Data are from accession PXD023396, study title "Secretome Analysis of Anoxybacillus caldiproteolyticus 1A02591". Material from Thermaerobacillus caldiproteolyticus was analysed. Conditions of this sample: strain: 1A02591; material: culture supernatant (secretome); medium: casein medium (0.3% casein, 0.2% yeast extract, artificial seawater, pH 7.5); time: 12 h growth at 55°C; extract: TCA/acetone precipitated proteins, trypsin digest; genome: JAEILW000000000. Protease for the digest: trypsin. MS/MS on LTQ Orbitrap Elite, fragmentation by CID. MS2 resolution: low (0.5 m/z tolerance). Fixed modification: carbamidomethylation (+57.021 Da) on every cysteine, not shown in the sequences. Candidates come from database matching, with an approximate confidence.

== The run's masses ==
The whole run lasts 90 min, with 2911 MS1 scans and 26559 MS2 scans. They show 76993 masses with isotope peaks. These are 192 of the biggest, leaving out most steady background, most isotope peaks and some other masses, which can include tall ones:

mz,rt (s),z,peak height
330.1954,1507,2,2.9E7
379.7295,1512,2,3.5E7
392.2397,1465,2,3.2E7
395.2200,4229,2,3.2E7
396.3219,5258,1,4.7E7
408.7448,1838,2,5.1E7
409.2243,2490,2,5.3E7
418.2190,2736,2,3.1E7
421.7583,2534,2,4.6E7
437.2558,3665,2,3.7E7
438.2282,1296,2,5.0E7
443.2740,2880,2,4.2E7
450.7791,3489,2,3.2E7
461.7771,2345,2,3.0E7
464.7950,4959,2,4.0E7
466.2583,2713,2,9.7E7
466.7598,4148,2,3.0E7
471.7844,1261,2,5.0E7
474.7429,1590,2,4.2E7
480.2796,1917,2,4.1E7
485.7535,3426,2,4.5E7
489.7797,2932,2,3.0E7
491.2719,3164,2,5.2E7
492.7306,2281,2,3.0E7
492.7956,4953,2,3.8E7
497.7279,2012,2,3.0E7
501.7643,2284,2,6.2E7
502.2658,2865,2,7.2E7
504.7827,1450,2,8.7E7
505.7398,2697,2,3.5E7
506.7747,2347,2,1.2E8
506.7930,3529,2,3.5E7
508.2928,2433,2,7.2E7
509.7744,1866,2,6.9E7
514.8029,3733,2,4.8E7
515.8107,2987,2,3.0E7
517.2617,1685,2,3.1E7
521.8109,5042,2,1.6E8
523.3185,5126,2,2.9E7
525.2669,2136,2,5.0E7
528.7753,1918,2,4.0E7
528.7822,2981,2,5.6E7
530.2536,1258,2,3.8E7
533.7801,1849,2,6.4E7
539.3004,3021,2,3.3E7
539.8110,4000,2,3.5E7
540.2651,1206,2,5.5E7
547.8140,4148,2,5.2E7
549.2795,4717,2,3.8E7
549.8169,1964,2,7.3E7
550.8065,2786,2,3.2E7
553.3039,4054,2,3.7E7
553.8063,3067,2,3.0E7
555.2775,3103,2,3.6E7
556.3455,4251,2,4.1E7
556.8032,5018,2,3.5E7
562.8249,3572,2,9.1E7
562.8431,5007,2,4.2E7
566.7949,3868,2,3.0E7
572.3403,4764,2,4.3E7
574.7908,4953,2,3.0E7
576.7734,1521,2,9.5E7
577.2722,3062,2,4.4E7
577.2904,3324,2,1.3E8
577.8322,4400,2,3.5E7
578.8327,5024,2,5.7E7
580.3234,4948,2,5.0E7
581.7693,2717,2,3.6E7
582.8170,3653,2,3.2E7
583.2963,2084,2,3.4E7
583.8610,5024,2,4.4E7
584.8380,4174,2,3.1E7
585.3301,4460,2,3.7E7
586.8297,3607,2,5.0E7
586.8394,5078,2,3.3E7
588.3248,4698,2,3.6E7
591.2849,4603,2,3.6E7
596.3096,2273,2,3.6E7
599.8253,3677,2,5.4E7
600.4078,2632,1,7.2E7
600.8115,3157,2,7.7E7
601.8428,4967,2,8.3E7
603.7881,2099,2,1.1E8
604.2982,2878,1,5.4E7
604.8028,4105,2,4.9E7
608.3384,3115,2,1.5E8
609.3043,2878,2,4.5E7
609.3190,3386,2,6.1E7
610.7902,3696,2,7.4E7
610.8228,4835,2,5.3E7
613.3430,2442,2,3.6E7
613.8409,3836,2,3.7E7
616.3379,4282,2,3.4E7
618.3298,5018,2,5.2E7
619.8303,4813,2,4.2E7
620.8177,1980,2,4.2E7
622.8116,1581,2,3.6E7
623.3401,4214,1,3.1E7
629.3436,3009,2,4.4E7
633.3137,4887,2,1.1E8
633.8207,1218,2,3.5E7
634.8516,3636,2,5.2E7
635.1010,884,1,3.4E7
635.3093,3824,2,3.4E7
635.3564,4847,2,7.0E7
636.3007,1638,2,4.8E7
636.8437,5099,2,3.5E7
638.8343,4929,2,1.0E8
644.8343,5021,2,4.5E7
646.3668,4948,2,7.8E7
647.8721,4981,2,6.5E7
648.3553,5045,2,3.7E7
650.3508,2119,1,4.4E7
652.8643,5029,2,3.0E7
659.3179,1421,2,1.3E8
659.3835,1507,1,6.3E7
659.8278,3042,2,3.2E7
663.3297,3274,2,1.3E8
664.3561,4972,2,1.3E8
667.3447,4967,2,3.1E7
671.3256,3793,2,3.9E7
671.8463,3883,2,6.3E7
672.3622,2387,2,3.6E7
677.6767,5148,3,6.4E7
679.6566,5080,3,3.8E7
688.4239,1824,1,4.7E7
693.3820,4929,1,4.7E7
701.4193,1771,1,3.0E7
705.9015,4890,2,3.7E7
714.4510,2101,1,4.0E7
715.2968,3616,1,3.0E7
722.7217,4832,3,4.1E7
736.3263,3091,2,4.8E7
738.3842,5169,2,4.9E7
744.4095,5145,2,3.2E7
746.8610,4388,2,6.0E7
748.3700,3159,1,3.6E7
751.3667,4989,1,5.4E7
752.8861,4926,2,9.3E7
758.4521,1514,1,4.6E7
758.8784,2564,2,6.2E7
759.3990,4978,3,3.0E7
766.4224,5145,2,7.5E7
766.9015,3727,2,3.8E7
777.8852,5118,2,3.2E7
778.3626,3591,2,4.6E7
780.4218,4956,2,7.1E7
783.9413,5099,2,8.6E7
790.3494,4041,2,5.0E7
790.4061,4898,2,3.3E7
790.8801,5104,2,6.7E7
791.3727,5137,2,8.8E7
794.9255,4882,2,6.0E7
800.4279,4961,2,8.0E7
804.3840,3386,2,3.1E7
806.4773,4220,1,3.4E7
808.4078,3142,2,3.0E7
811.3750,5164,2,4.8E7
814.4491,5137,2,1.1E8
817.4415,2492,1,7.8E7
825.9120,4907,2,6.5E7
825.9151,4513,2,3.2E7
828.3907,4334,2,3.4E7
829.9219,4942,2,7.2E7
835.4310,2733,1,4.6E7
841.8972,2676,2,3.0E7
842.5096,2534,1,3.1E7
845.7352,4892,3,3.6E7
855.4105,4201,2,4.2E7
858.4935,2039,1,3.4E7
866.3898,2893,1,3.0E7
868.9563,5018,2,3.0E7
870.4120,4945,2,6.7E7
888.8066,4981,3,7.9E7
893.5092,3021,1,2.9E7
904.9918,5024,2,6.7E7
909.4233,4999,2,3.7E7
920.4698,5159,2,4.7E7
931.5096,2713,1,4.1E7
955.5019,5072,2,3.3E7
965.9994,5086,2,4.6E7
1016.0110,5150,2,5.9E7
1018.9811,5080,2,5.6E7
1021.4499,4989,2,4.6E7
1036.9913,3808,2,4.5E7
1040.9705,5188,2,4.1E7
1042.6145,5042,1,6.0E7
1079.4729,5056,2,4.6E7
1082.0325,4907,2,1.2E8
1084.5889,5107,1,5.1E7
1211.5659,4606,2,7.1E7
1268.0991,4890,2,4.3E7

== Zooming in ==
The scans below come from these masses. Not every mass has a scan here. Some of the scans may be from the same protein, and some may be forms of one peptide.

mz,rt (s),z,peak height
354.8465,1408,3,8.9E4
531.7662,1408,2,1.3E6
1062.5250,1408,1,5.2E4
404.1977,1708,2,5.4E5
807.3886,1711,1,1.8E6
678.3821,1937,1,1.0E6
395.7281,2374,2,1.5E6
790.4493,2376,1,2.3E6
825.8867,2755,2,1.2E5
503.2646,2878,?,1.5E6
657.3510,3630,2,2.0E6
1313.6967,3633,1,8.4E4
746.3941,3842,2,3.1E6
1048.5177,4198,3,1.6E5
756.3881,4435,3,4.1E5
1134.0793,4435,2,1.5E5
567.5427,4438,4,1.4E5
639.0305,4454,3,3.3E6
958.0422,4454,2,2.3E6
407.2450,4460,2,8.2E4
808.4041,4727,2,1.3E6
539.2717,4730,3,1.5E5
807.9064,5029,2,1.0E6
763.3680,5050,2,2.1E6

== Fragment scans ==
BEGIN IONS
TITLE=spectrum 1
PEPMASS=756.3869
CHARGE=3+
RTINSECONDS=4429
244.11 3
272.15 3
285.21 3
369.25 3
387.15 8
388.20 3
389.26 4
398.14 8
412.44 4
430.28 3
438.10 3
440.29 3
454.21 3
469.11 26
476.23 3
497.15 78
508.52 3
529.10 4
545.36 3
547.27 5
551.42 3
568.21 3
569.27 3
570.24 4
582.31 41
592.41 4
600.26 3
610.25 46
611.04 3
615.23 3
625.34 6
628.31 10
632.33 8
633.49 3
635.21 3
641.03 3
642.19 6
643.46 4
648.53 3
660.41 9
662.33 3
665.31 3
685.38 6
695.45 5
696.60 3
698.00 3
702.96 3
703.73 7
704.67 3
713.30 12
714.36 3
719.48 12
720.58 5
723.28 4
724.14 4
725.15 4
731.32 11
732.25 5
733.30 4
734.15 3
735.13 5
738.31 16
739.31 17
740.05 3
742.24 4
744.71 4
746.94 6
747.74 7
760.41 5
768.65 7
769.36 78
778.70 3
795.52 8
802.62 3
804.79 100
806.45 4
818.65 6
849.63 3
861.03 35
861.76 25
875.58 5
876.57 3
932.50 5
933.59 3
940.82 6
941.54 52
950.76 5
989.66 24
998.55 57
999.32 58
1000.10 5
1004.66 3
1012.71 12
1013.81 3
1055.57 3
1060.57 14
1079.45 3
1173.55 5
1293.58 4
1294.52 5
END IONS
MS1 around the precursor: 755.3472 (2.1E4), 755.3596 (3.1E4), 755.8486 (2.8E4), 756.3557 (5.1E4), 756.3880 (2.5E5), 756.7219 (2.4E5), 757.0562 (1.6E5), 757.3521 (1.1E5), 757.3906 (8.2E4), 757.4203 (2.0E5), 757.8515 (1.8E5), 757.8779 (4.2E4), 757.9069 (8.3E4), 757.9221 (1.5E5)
Call: TGIDCLAPALGSVHGPYKGEPK [99%]
Identified fragments: 272.15 b3, 387.15 b4, 388.20 b4 isotope, 430.28 y4, 547.27 b5, 628.31 y12(2+) or b13(2+), 660.41 b6, 713.30 b7-18, 714.36 b7-18 isotope, 731.32 b7, 732.25 b7 isotope, 769.36 y15(2+), 795.52 y16-18(2+), 804.79 y16(2+), 818.65 y7, 861.03 y17(2+), 875.58 y8, 876.57 y8 isotope, 989.66 y19-18(2+), 998.55 y19(2+)

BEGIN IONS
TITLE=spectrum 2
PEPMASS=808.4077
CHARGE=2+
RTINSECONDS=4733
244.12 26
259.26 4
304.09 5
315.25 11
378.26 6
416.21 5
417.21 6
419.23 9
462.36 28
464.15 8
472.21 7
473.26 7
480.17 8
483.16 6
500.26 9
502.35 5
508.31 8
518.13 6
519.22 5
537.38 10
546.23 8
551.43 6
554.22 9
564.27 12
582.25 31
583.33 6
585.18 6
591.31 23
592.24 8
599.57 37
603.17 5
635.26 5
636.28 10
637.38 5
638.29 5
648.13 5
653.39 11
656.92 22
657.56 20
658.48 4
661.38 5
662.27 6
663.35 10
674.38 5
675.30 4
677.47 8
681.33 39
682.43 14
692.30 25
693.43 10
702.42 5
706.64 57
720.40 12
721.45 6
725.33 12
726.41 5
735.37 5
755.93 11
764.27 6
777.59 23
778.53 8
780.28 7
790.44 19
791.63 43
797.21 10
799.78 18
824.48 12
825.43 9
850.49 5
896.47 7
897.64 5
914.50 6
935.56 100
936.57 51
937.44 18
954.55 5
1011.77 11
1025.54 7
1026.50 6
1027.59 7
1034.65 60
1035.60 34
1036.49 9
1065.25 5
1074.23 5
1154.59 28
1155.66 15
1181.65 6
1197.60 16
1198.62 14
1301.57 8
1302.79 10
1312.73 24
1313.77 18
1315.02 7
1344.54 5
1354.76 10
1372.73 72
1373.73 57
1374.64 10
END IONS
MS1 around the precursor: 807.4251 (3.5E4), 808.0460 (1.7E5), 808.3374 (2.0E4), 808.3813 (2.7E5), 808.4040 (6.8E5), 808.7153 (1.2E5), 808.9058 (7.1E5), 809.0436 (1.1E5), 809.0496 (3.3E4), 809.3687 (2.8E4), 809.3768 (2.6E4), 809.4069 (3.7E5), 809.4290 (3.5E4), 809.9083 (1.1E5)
Call: GFVDYVKSEEFAPK [99%]
Identified fragments: 244.12 y2, 304.09 b3, 315.25 y3, 419.23 b4, 462.36 y4, 554.22 a5, 564.27 b5-18, 582.25 b5, 583.33 b5 isotope, 591.31 y5, 592.24 y5 isotope, 599.57 y10(2+), 653.39 a6, 656.92 y11(2+), 663.35 b6-18, 681.33 b6, 682.43 b6 isotope, 702.42 y6-18, 706.64 y12(2+), 720.40 y6, 721.45 y6 isotope, 790.44 y7-17, 799.78 p-18(2+), 896.47 b8, 897.64 b8 isotope, 935.56 y8, 936.57 y8 isotope, 1025.54 b9, 1034.65 y9, 1035.60 y9 isotope, 1154.59 b10, 1155.66 b10 isotope, 1197.60 y10, 1198.62 y10 isotope, 1301.57 b11, 1312.73 y11, 1313.77 y11 isotope, 1354.76 b12-18, 1372.73 b12, 1373.73 b12 isotope

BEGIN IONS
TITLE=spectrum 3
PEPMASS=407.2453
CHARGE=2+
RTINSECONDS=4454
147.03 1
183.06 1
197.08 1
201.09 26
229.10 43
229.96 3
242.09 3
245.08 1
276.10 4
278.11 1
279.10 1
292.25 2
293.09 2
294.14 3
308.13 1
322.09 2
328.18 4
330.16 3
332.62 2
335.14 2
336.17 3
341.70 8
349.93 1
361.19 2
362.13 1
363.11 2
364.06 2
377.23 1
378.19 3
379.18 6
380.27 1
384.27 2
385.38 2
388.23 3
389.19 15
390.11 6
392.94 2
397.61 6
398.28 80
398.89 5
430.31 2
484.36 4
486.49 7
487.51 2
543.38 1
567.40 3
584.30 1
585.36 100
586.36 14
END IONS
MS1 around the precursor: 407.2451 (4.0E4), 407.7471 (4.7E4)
Call: DLTRVPL [98%]
Identified fragments: 201.09 a2, 229.10 b2 or y2, 328.18 y3, 330.16 b3, 398.28 p-18(2+), 484.36 y4, 585.36 y5, 586.36 y5 isotope

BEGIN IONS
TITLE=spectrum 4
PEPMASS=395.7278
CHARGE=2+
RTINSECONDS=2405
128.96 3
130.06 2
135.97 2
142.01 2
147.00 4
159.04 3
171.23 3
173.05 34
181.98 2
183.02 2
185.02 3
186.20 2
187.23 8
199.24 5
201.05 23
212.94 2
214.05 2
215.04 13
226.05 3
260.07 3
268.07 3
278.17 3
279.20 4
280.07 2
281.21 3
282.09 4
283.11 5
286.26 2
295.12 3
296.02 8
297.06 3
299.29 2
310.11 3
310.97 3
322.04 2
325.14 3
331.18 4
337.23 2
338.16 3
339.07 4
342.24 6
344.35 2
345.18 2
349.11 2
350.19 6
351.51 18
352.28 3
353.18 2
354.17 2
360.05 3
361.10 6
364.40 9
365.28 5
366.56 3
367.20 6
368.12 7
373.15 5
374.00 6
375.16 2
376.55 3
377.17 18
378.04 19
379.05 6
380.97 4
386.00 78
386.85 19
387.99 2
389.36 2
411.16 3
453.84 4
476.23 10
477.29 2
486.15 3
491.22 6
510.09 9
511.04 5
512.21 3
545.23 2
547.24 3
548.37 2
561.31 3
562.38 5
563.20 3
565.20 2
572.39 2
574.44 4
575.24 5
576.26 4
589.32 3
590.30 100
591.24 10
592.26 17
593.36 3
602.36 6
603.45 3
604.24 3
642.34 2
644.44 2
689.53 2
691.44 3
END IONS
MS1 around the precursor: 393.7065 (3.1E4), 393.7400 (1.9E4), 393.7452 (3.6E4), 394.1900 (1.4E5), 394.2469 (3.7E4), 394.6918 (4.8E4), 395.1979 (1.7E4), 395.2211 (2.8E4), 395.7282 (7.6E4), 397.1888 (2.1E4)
Call: TVVNMVK [98%]
Identified fragments: 147.00 y1, 173.05 a2, 201.05 b2, 282.09 b3-18, 377.17 y3, 491.22 y4, 590.30 y5, 591.24 y5 isotope, 644.44 b6

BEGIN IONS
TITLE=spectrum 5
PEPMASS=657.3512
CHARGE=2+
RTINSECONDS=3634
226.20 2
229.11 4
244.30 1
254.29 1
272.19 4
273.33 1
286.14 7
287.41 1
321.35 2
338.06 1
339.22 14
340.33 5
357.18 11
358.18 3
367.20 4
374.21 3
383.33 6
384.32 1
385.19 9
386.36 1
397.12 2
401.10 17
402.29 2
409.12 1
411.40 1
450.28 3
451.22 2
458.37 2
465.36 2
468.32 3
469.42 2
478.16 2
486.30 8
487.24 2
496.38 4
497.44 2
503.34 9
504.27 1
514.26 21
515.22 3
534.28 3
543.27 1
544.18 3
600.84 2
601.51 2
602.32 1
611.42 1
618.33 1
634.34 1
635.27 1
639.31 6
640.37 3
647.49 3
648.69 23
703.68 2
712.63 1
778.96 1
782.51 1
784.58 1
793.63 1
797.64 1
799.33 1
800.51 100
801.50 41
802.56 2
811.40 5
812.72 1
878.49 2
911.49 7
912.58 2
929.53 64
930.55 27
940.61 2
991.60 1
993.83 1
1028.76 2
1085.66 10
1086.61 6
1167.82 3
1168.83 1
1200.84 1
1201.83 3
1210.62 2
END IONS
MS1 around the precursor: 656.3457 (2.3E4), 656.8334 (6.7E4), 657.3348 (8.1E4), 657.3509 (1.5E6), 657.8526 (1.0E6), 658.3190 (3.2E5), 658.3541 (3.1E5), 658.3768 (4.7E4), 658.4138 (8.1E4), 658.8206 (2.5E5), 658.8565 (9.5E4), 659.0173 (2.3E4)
Call: IDGVEPTVENIK [99%]
Identified fragments: 229.11 b2, 286.14 b3, 357.18 a4 or y3-17, 367.20 b4-18, 374.21 y3, 385.19 b4, 386.36 b4 isotope, 401.10 y7(2+), 496.38 b5-18, 497.44 b5-18 isotope, 503.34 y4, 504.27 y4 isotope, 514.26 b5, 515.22 b5 isotope, 534.28 y10-18(2+), 648.69 p-18(2+), 800.51 y7, 801.50 y7 isotope, 811.40 b8, 911.49 y8-18, 912.58 y8-18 isotope, 929.53 y8, 930.55 y8 isotope, 1085.66 y10, 1086.61 y10 isotope

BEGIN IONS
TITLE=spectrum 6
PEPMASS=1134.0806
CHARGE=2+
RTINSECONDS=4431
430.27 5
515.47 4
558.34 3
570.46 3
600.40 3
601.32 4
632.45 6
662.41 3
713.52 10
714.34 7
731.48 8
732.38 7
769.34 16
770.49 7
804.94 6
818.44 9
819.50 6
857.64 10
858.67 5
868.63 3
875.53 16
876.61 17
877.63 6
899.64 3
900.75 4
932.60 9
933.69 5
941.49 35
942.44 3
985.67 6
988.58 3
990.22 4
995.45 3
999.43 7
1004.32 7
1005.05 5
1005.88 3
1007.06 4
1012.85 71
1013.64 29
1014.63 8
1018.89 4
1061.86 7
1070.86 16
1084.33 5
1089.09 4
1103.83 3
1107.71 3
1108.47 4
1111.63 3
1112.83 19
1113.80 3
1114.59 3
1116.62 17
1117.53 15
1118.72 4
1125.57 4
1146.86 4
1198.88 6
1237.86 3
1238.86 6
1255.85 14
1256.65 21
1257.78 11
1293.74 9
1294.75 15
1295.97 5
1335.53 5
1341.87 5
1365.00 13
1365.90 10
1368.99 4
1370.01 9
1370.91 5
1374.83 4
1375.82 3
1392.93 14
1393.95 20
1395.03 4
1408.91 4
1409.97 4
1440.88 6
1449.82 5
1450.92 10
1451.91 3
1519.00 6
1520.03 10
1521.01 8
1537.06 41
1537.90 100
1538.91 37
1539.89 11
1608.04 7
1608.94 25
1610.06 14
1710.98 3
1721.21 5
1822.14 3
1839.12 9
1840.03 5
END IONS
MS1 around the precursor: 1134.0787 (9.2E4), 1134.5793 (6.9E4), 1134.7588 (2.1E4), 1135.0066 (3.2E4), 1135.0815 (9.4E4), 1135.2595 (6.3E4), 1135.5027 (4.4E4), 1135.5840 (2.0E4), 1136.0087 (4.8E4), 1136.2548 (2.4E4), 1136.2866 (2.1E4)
Same neutral mass as scan 1, at another charge and at about the same time. Shared peaks include that scan's b7, y8 and y15(2+).
Call: TGIDCLAPALGSVHGPYKGEPK [99%]
Identified fragments: 632.45 a6, 713.52 b7-18, 731.48 b7, 769.34 y15(2+), 857.64 y8-18, 875.53 y8, 899.64 b9, 1198.88 y11, 1255.85 y12 or b13, 1368.99 y13, 1374.83 b14-18, 1375.82 b14-18 isotope, 1392.93 b14, 1449.82 b15, 1520.03 y15-17, 1521.01 y15-17 isotope, 1537.06 y15, 1608.04 y16, 1721.21 y17

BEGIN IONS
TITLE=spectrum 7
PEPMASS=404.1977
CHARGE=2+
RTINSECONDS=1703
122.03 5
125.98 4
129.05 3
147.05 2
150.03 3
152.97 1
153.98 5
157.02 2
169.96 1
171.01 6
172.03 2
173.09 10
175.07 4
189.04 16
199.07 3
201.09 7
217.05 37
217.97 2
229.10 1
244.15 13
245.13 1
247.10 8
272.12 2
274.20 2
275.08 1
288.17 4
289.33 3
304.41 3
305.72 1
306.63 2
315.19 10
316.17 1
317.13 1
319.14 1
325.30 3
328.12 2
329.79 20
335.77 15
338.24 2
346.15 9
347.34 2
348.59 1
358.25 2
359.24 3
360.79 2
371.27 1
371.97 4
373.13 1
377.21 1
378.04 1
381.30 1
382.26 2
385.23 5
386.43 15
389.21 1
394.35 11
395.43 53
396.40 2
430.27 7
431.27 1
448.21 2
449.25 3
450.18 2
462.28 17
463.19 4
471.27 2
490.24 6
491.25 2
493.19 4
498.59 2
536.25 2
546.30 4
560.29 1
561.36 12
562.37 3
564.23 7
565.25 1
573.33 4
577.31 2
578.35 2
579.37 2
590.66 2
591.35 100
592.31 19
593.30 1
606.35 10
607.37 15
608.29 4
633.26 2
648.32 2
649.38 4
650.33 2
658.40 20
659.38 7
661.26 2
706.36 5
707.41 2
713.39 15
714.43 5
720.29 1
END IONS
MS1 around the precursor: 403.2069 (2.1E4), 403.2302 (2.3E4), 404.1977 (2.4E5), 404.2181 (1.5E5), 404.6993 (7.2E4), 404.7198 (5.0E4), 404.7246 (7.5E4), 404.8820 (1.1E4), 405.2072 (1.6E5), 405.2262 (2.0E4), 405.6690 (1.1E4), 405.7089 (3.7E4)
Relative to scan 2, the neutral mass is about 808.42 Da lighter. The peaks in common include scan 2's y2, y3, y4 and y5. Shifted by that mass: scan 2's b9 to 217.05 (b2 here), b10 to 346.15 (b3 here), b11 to 493.19 (b4 here), b12 to 564.23 (b5 here).
Call: SEEFAPK [99%]
Identified fragments: 147.05 y1, 189.04 a2, 199.07 b2-18, 217.05 b2, 244.15 y2, 315.19 y3, 328.12 b3-18, 346.15 b3, 395.43 p-18(2+), 462.28 y4, 463.19 y4 isotope, 493.19 b4, 546.30 b5-18, 564.23 b5, 565.25 b5 isotope, 573.33 y5-18, 591.35 y5, 592.31 y5 isotope, 661.26 b6

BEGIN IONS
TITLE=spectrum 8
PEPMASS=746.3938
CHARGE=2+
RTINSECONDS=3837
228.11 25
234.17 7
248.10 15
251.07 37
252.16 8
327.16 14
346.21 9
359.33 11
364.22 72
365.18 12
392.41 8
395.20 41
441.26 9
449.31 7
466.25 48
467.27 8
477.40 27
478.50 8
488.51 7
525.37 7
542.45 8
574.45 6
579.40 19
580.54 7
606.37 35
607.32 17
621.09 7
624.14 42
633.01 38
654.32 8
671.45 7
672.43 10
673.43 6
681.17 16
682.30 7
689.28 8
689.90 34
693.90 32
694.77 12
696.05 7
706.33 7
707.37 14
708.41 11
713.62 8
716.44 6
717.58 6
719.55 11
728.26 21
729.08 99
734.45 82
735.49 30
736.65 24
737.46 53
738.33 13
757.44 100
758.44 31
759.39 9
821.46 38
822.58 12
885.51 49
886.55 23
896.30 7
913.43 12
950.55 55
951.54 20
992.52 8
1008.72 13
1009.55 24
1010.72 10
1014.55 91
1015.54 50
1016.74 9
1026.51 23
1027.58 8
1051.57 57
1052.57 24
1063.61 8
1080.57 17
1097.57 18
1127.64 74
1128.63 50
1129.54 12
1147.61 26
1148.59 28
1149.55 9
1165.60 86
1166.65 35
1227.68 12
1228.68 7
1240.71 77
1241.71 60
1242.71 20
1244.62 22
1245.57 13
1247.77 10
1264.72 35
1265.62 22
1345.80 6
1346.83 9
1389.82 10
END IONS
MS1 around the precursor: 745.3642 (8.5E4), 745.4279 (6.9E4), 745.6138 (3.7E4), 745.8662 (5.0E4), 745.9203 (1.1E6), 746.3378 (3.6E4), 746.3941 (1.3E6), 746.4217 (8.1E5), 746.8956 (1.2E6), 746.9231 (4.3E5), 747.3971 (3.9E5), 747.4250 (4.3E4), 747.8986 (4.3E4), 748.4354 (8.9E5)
Call: INVNTENQIAFTK [99%]
Identified fragments: 228.11 b2, 248.10 y2, 327.16 b3, 395.20 y3, 441.26 b4, 449.31 y4-17, 466.25 y4, 467.27 y4 isotope, 525.37 b5-17, 542.45 b5, 574.45 y10-18(2+), 579.40 y5, 580.54 y5 isotope, 633.01 y11(2+), 654.32 b6-17, 671.45 b6, 689.90 y12(2+), 707.37 y6, 737.46 p-18(2+), 821.46 y7, 822.58 y7 isotope, 896.30 b8-17, 913.43 b8, 950.55 y8, 951.54 y8 isotope, 1009.55 b9-17, 1010.72 b9-17 isotope, 1026.51 b9, 1027.58 b9 isotope, 1051.57 y9, 1052.57 y9 isotope, 1080.57 b10-17, 1097.57 b10, 1147.61 y10-18, 1148.59 y10-17, 1149.55 y10-17 isotope, 1165.60 y10, 1166.65 y10 isotope, 1227.68 b11-17, 1228.68 b11-17 isotope, 1244.62 b11, 1245.57 b11 isotope, 1264.72 y11, 1265.62 y11 isotope, 1345.80 b12

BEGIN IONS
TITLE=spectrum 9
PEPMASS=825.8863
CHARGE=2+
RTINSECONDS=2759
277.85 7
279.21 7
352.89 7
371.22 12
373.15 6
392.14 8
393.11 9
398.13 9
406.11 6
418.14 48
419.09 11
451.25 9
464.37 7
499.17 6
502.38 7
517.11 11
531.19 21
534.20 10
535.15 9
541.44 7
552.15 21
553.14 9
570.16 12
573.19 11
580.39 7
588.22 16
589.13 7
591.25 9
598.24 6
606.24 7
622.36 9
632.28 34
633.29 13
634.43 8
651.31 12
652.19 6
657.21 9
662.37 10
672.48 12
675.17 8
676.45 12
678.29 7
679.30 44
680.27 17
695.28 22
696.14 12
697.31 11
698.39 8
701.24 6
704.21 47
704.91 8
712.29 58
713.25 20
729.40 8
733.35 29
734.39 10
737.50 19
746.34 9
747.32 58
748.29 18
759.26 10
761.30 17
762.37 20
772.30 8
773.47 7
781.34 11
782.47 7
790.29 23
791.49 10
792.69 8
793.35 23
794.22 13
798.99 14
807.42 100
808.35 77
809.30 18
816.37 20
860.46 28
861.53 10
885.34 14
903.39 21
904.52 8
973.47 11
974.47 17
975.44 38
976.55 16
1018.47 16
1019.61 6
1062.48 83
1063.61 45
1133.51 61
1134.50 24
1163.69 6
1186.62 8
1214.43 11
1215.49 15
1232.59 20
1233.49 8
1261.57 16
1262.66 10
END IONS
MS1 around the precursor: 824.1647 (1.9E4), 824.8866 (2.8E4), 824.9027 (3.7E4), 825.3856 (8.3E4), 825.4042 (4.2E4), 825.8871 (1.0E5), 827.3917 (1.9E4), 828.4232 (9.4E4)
Call: GTTEQASDLDTINER selected as M+1 [99%]
Identified fragments: 371.22 b4-18, 418.14 y3, 419.09 y3 isotope, 499.17 b5-18, 517.11 b5, 531.19 y4, 570.16 b6-18, 588.22 b6, 589.13 b6 isotope, 632.28 y5, 633.29 y5 isotope, 657.21 b7-18, 675.17 b7, 729.40 y6-18, 746.34 y13(2+), 747.32 y6, 748.29 y6 isotope, 772.30 b8-18, 790.29 b8, 791.49 b8 isotope, 816.37 p-18(2+), 860.46 y7, 861.53 y7 isotope, 885.34 b9-18, 903.39 b9, 904.52 b9 isotope, 975.44 y8, 976.55 y8 isotope, 1018.47 b10, 1019.61 b10 isotope, 1062.48 y9, 1063.61 y9 isotope, 1133.51 y10, 1134.50 y10 isotope, 1214.43 b12-18, 1215.49 b12-17, 1232.59 b12, 1233.49 b12 isotope, 1261.57 y11, 1262.66 y11 isotope

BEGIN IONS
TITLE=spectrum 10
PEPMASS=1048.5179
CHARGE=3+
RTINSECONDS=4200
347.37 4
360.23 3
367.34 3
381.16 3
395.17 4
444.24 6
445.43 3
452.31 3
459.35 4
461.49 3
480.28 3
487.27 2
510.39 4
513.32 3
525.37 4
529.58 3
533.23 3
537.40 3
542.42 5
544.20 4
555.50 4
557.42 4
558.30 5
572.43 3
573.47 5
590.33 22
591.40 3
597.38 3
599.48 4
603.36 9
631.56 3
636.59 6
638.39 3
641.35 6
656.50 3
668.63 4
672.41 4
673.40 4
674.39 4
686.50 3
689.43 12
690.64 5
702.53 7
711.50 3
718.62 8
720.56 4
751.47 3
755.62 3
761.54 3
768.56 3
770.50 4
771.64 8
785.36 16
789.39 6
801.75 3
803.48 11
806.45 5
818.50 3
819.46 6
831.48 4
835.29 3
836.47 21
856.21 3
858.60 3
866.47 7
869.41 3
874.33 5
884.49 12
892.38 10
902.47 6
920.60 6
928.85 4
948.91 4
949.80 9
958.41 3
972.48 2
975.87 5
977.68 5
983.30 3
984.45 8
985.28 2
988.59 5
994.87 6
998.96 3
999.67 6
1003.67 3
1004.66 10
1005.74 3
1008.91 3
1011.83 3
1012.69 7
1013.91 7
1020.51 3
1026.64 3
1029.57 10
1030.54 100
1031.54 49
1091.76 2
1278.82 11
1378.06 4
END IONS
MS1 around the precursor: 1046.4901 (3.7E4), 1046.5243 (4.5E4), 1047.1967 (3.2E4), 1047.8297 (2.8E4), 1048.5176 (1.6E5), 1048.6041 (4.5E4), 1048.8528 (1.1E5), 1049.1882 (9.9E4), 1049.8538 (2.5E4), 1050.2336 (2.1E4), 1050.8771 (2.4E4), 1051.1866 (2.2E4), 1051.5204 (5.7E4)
Call: unassigned

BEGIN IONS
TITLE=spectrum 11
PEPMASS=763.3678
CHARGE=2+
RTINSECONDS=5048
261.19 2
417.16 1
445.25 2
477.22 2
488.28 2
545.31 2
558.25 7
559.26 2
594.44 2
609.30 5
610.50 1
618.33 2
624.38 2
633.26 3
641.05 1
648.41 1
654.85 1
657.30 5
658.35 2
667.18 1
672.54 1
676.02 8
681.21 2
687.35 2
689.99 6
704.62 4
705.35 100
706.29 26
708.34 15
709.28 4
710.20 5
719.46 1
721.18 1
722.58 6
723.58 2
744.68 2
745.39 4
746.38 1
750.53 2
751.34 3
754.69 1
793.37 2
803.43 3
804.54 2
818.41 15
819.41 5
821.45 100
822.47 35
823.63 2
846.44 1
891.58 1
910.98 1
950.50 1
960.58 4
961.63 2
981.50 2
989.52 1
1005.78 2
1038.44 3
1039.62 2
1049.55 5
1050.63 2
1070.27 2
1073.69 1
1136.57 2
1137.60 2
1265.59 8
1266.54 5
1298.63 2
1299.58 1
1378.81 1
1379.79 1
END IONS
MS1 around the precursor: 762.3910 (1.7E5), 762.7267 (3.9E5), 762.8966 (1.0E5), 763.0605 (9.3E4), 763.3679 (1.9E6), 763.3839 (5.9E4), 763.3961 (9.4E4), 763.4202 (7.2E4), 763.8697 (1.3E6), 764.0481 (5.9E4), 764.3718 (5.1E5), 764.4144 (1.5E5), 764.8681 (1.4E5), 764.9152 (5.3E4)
Call: VKEMGYIPMSELE [99%]
Identified fragments: 261.19 y2, 477.22 y4, 687.35 y6-18, 705.35 y6, 706.29 y6 isotope, 708.34 b6, 709.28 b6 isotope, 793.37 a7, 803.43 b7-18, 818.41 y7, 819.41 y7 isotope, 821.45 b7, 822.47 b7 isotope, 1038.44 y9, 1039.62 y9 isotope, 1049.55 b9, 1050.63 b9 isotope, 1136.57 b10, 1265.59 b11, 1266.54 b11 isotope, 1298.63 y11, 1299.58 y11 isotope

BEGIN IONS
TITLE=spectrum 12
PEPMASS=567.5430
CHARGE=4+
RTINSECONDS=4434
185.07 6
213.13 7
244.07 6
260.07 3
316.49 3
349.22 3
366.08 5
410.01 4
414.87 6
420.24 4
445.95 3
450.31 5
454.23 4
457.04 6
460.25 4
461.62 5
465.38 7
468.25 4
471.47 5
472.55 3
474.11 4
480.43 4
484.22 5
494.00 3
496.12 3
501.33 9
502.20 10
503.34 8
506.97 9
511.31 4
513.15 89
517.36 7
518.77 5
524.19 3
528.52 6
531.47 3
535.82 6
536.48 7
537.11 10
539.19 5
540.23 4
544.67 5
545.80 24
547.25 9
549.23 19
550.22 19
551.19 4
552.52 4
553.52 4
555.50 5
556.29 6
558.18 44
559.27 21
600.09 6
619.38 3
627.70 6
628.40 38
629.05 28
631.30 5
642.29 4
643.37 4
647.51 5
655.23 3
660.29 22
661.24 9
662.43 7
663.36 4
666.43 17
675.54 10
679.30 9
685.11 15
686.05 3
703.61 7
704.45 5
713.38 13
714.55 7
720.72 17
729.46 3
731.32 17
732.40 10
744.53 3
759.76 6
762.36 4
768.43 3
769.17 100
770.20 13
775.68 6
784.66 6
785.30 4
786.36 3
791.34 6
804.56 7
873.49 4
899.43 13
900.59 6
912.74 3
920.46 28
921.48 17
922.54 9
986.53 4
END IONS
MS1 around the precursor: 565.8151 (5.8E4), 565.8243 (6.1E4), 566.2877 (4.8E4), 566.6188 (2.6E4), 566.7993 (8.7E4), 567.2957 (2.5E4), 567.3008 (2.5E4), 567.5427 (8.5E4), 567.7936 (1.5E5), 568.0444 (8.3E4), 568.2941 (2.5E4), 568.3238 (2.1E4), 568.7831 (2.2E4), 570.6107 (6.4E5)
Same neutral mass as scan 6, in a different charge state and at about the same time. The peaks in common include that scan's b7, b9 and y15(2+).
Call: TGIDCLAPALGSVHGPYKGEPK [99%]
Identified fragments: 513.15 y15(3+), 547.25 b5, 558.18 y5, 559.27 y5 isotope, 628.40 y12(2+) or b13(2+), 642.29 b6-18, 660.29 b6, 661.24 b6 isotope, 675.54 b20(3+), 685.11 y13(2+), 713.38 b7-18, 714.55 b7-18 isotope, 720.72 y14(2+), 731.32 b7, 732.40 b7 isotope, 769.17 y15(2+), 899.43 b9, 900.59 b9 isotope

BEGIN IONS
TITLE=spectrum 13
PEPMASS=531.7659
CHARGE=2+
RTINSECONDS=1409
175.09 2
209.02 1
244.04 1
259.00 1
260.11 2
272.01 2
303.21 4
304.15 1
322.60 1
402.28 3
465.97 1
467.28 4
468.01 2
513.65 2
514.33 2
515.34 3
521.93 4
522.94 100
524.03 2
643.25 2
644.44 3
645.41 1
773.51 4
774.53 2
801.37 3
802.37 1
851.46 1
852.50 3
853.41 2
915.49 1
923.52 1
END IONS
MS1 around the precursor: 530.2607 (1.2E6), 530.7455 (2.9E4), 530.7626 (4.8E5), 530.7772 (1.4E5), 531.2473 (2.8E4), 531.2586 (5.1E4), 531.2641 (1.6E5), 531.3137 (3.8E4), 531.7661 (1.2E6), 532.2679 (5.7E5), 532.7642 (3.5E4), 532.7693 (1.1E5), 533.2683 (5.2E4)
Call: ECEELVKR [99%]
Identified fragments: 175.09 y1, 303.21 y2, 402.28 y3, 467.28 y7(2+), 515.34 y4, 522.94 p-18(2+), 644.44 y5, 645.41 y5 isotope, 773.51 y6, 774.53 y6 isotope

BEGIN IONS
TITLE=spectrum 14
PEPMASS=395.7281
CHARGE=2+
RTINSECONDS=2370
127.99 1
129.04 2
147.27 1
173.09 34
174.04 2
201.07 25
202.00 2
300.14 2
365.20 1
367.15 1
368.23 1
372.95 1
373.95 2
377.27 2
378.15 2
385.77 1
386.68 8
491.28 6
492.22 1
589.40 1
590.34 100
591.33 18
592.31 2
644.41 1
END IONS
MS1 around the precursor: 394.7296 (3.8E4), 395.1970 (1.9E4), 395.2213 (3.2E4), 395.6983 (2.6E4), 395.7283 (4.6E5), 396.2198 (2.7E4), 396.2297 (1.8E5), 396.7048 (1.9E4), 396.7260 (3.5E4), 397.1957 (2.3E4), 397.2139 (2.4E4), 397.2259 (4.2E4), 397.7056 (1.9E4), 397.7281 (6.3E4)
The same precursor as scan 4. The peaks in common include scan 4's b2, y3, y4 and y5.
Call: TVVNMVK [98%]
Identified fragments: 173.09 a2, 201.07 b2, 377.27 y3, 386.68 p-18(2+), 491.28 y4, 492.22 y4 isotope, 590.34 y5, 591.33 y5 isotope

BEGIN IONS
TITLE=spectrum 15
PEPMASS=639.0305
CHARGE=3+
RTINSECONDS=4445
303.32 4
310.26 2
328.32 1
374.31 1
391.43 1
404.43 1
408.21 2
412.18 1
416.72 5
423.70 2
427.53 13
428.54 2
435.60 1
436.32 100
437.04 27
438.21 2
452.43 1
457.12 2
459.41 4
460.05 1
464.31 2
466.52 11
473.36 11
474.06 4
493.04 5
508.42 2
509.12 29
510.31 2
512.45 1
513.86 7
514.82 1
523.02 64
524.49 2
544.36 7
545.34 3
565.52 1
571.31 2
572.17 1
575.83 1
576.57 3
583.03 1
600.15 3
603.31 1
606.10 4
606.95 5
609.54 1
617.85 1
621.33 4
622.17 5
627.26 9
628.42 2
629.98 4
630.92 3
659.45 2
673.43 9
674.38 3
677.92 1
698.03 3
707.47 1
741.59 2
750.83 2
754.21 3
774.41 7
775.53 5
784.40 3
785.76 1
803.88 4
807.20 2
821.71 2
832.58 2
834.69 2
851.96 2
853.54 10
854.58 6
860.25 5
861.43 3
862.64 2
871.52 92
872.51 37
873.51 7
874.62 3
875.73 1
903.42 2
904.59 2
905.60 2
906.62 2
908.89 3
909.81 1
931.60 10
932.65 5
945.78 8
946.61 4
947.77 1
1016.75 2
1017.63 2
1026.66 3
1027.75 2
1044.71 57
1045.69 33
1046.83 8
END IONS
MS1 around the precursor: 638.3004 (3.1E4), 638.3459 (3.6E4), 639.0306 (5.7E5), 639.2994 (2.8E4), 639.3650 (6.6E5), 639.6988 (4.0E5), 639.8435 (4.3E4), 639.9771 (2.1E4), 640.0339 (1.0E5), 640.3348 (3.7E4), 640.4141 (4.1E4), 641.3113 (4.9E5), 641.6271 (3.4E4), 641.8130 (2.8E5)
Call: VPLVLHGGTGIPTEQIQR [99%]
Identified fragments: 303.32 y2, 436.32 y7(2+), 466.52 b10(2+), 523.02 b11(2+), 544.36 y4, 545.34 y4 isotope, 673.43 y5, 674.38 y5 isotope, 774.41 y6, 775.53 y6 isotope, 807.20 b16(2+), 853.54 y7-18, 871.52 y7, 872.51 y7 isotope, 931.60 b10, 932.65 b10 isotope, 1026.66 b11-18, 1027.75 b11-18 isotope, 1044.71 b11, 1045.69 b11 isotope

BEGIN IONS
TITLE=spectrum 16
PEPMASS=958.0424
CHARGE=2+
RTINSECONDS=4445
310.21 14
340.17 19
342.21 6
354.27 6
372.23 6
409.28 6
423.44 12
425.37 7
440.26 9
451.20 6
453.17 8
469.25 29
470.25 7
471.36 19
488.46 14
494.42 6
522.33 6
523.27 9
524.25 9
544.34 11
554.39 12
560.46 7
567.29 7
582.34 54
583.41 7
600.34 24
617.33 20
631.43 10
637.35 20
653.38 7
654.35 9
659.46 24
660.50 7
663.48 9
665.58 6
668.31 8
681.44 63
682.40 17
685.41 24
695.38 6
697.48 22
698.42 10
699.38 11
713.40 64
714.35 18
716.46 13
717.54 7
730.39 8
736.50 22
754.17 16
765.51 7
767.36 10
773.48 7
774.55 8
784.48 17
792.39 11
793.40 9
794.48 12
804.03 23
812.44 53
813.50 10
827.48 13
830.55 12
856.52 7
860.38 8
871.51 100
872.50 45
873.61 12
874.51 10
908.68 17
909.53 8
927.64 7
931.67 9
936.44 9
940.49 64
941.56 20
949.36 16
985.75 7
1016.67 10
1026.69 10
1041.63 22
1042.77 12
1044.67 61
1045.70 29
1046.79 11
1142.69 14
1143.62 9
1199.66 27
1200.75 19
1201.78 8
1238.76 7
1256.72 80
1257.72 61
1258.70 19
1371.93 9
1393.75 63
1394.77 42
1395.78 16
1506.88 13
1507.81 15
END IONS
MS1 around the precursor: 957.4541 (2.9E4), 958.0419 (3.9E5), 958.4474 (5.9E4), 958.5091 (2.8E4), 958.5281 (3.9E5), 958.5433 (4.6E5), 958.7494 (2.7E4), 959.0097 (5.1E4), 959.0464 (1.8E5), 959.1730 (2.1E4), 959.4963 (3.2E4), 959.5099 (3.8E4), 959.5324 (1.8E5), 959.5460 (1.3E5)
The same neutral mass as scan 15, in a different charge state and at about the same time. The peaks in common include that scan's b10, b11, y4, y6 and y7.
Call: VPLVLHGGTGIPTEQIQR [99%]
Identified fragments: 310.21 b3, 409.28 b4, 494.42 a5, 522.33 b5, 544.34 y4, 600.34 y11(2+), 631.43 a6, 659.46 b6, 660.50 b6 isotope, 697.48 y13(2+), 716.46 b7, 717.54 b7 isotope, 754.17 y14(2+), 773.48 b8, 774.55 y6, 856.52 b9-18, 871.51 y7, 872.50 y7 isotope, 908.68 y17(2+), 931.67 b10, 949.36 p-18(2+), 1016.67 a11, 1026.69 b11-18, 1041.63 y9, 1042.77 y9 isotope, 1044.67 b11, 1045.70 b11 isotope, 1142.69 y10, 1143.62 y10 isotope, 1199.66 y11, 1200.75 y11 isotope, 1238.76 y12-18, 1256.72 y12, 1257.72 y12 isotope, 1371.93 b14, 1393.75 y13, 1394.77 y13 isotope, 1506.88 y14, 1507.81 y14 isotope

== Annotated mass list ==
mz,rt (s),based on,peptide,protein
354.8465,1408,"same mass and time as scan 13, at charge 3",ECEELVKR,Fructose-bisphosphate aldolase class II (A0A7W0BZH2)
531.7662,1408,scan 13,ECEELVKR,Fructose-bisphosphate aldolase class II (A0A7W0BZH2)
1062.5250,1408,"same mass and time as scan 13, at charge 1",ECEELVKR,Fructose-bisphosphate aldolase class II (A0A7W0BZH2)
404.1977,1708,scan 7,SEEFAPK,Phosphate-binding protein (A0A7V9Z3Y9)
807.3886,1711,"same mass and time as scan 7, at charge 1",SEEFAPK,Phosphate-binding protein (A0A7V9Z3Y9)
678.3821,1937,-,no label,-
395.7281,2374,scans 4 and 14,TVVNMVK,Fructose-bisphosphate aldolase class II (A0A7W0BZH2)
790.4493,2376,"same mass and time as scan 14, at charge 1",TVVNMVK,Fructose-bisphosphate aldolase class II (A0A7W0BZH2)
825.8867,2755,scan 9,GTTEQASDLDTINER selected as M+1,Methyl-accepting chemotaxis protein (A0A7W0BX52)
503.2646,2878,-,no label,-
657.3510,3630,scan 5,IDGVEPTVENIK,Phosphate-binding protein (A0A7V9Z3Y9)
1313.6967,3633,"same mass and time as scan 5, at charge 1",IDGVEPTVENIK,Phosphate-binding protein (A0A7V9Z3Y9)
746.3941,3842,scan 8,INVNTENQIAFTK,Fructose-bisphosphate aldolase class II (A0A7W0BZH2)
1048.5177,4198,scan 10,no label,-
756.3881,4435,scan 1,TGIDCLAPALGSVHGPYKGEPK,Fructose-bisphosphate aldolase class II (A0A7W0BZH2)
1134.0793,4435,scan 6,TGIDCLAPALGSVHGPYKGEPK,Fructose-bisphosphate aldolase class II (A0A7W0BZH2)
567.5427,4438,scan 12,TGIDCLAPALGSVHGPYKGEPK,Fructose-bisphosphate aldolase class II (A0A7W0BZH2)
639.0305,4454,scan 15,VPLVLHGGTGIPTEQIQR,Fructose-bisphosphate aldolase class II (A0A7W0BZH2)
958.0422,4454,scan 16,VPLVLHGGTGIPTEQIQR,Fructose-bisphosphate aldolase class II (A0A7W0BZH2)
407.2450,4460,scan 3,DLTRVPL,Fructose-bisphosphate aldolase class II (A0A7W0BZH2)
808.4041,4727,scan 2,GFVDYVKSEEFAPK,Phosphate-binding protein (A0A7V9Z3Y9)
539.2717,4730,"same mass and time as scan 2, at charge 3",GFVDYVKSEEFAPK,Phosphate-binding protein (A0A7V9Z3Y9)
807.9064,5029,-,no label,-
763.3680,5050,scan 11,VKEMGYIPMSELE,Phosphate-binding protein (A0A7V9Z3Y9)

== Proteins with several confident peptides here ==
- Scans 1, 3, 4, 6, 8, 12, 13, 14, 15 and 16: 6 peptides of Fructose-bisphosphate aldolase class II (HNR31_001221, A0A7W0BZH2, Thermaerobacillus caldiproteolyticus). These scans cover residues 62-68, 160-189, 200-221 and 230-242 of its 287 residues.
- Scans 2, 5, 7 and 11: 4 peptides of Phosphate-binding protein (HNR31_000247, A0A7V9Z3Y9, Thermaerobacillus caldiproteolyticus). These scans cover residues 236-247 and 271-297 of its 297 residues.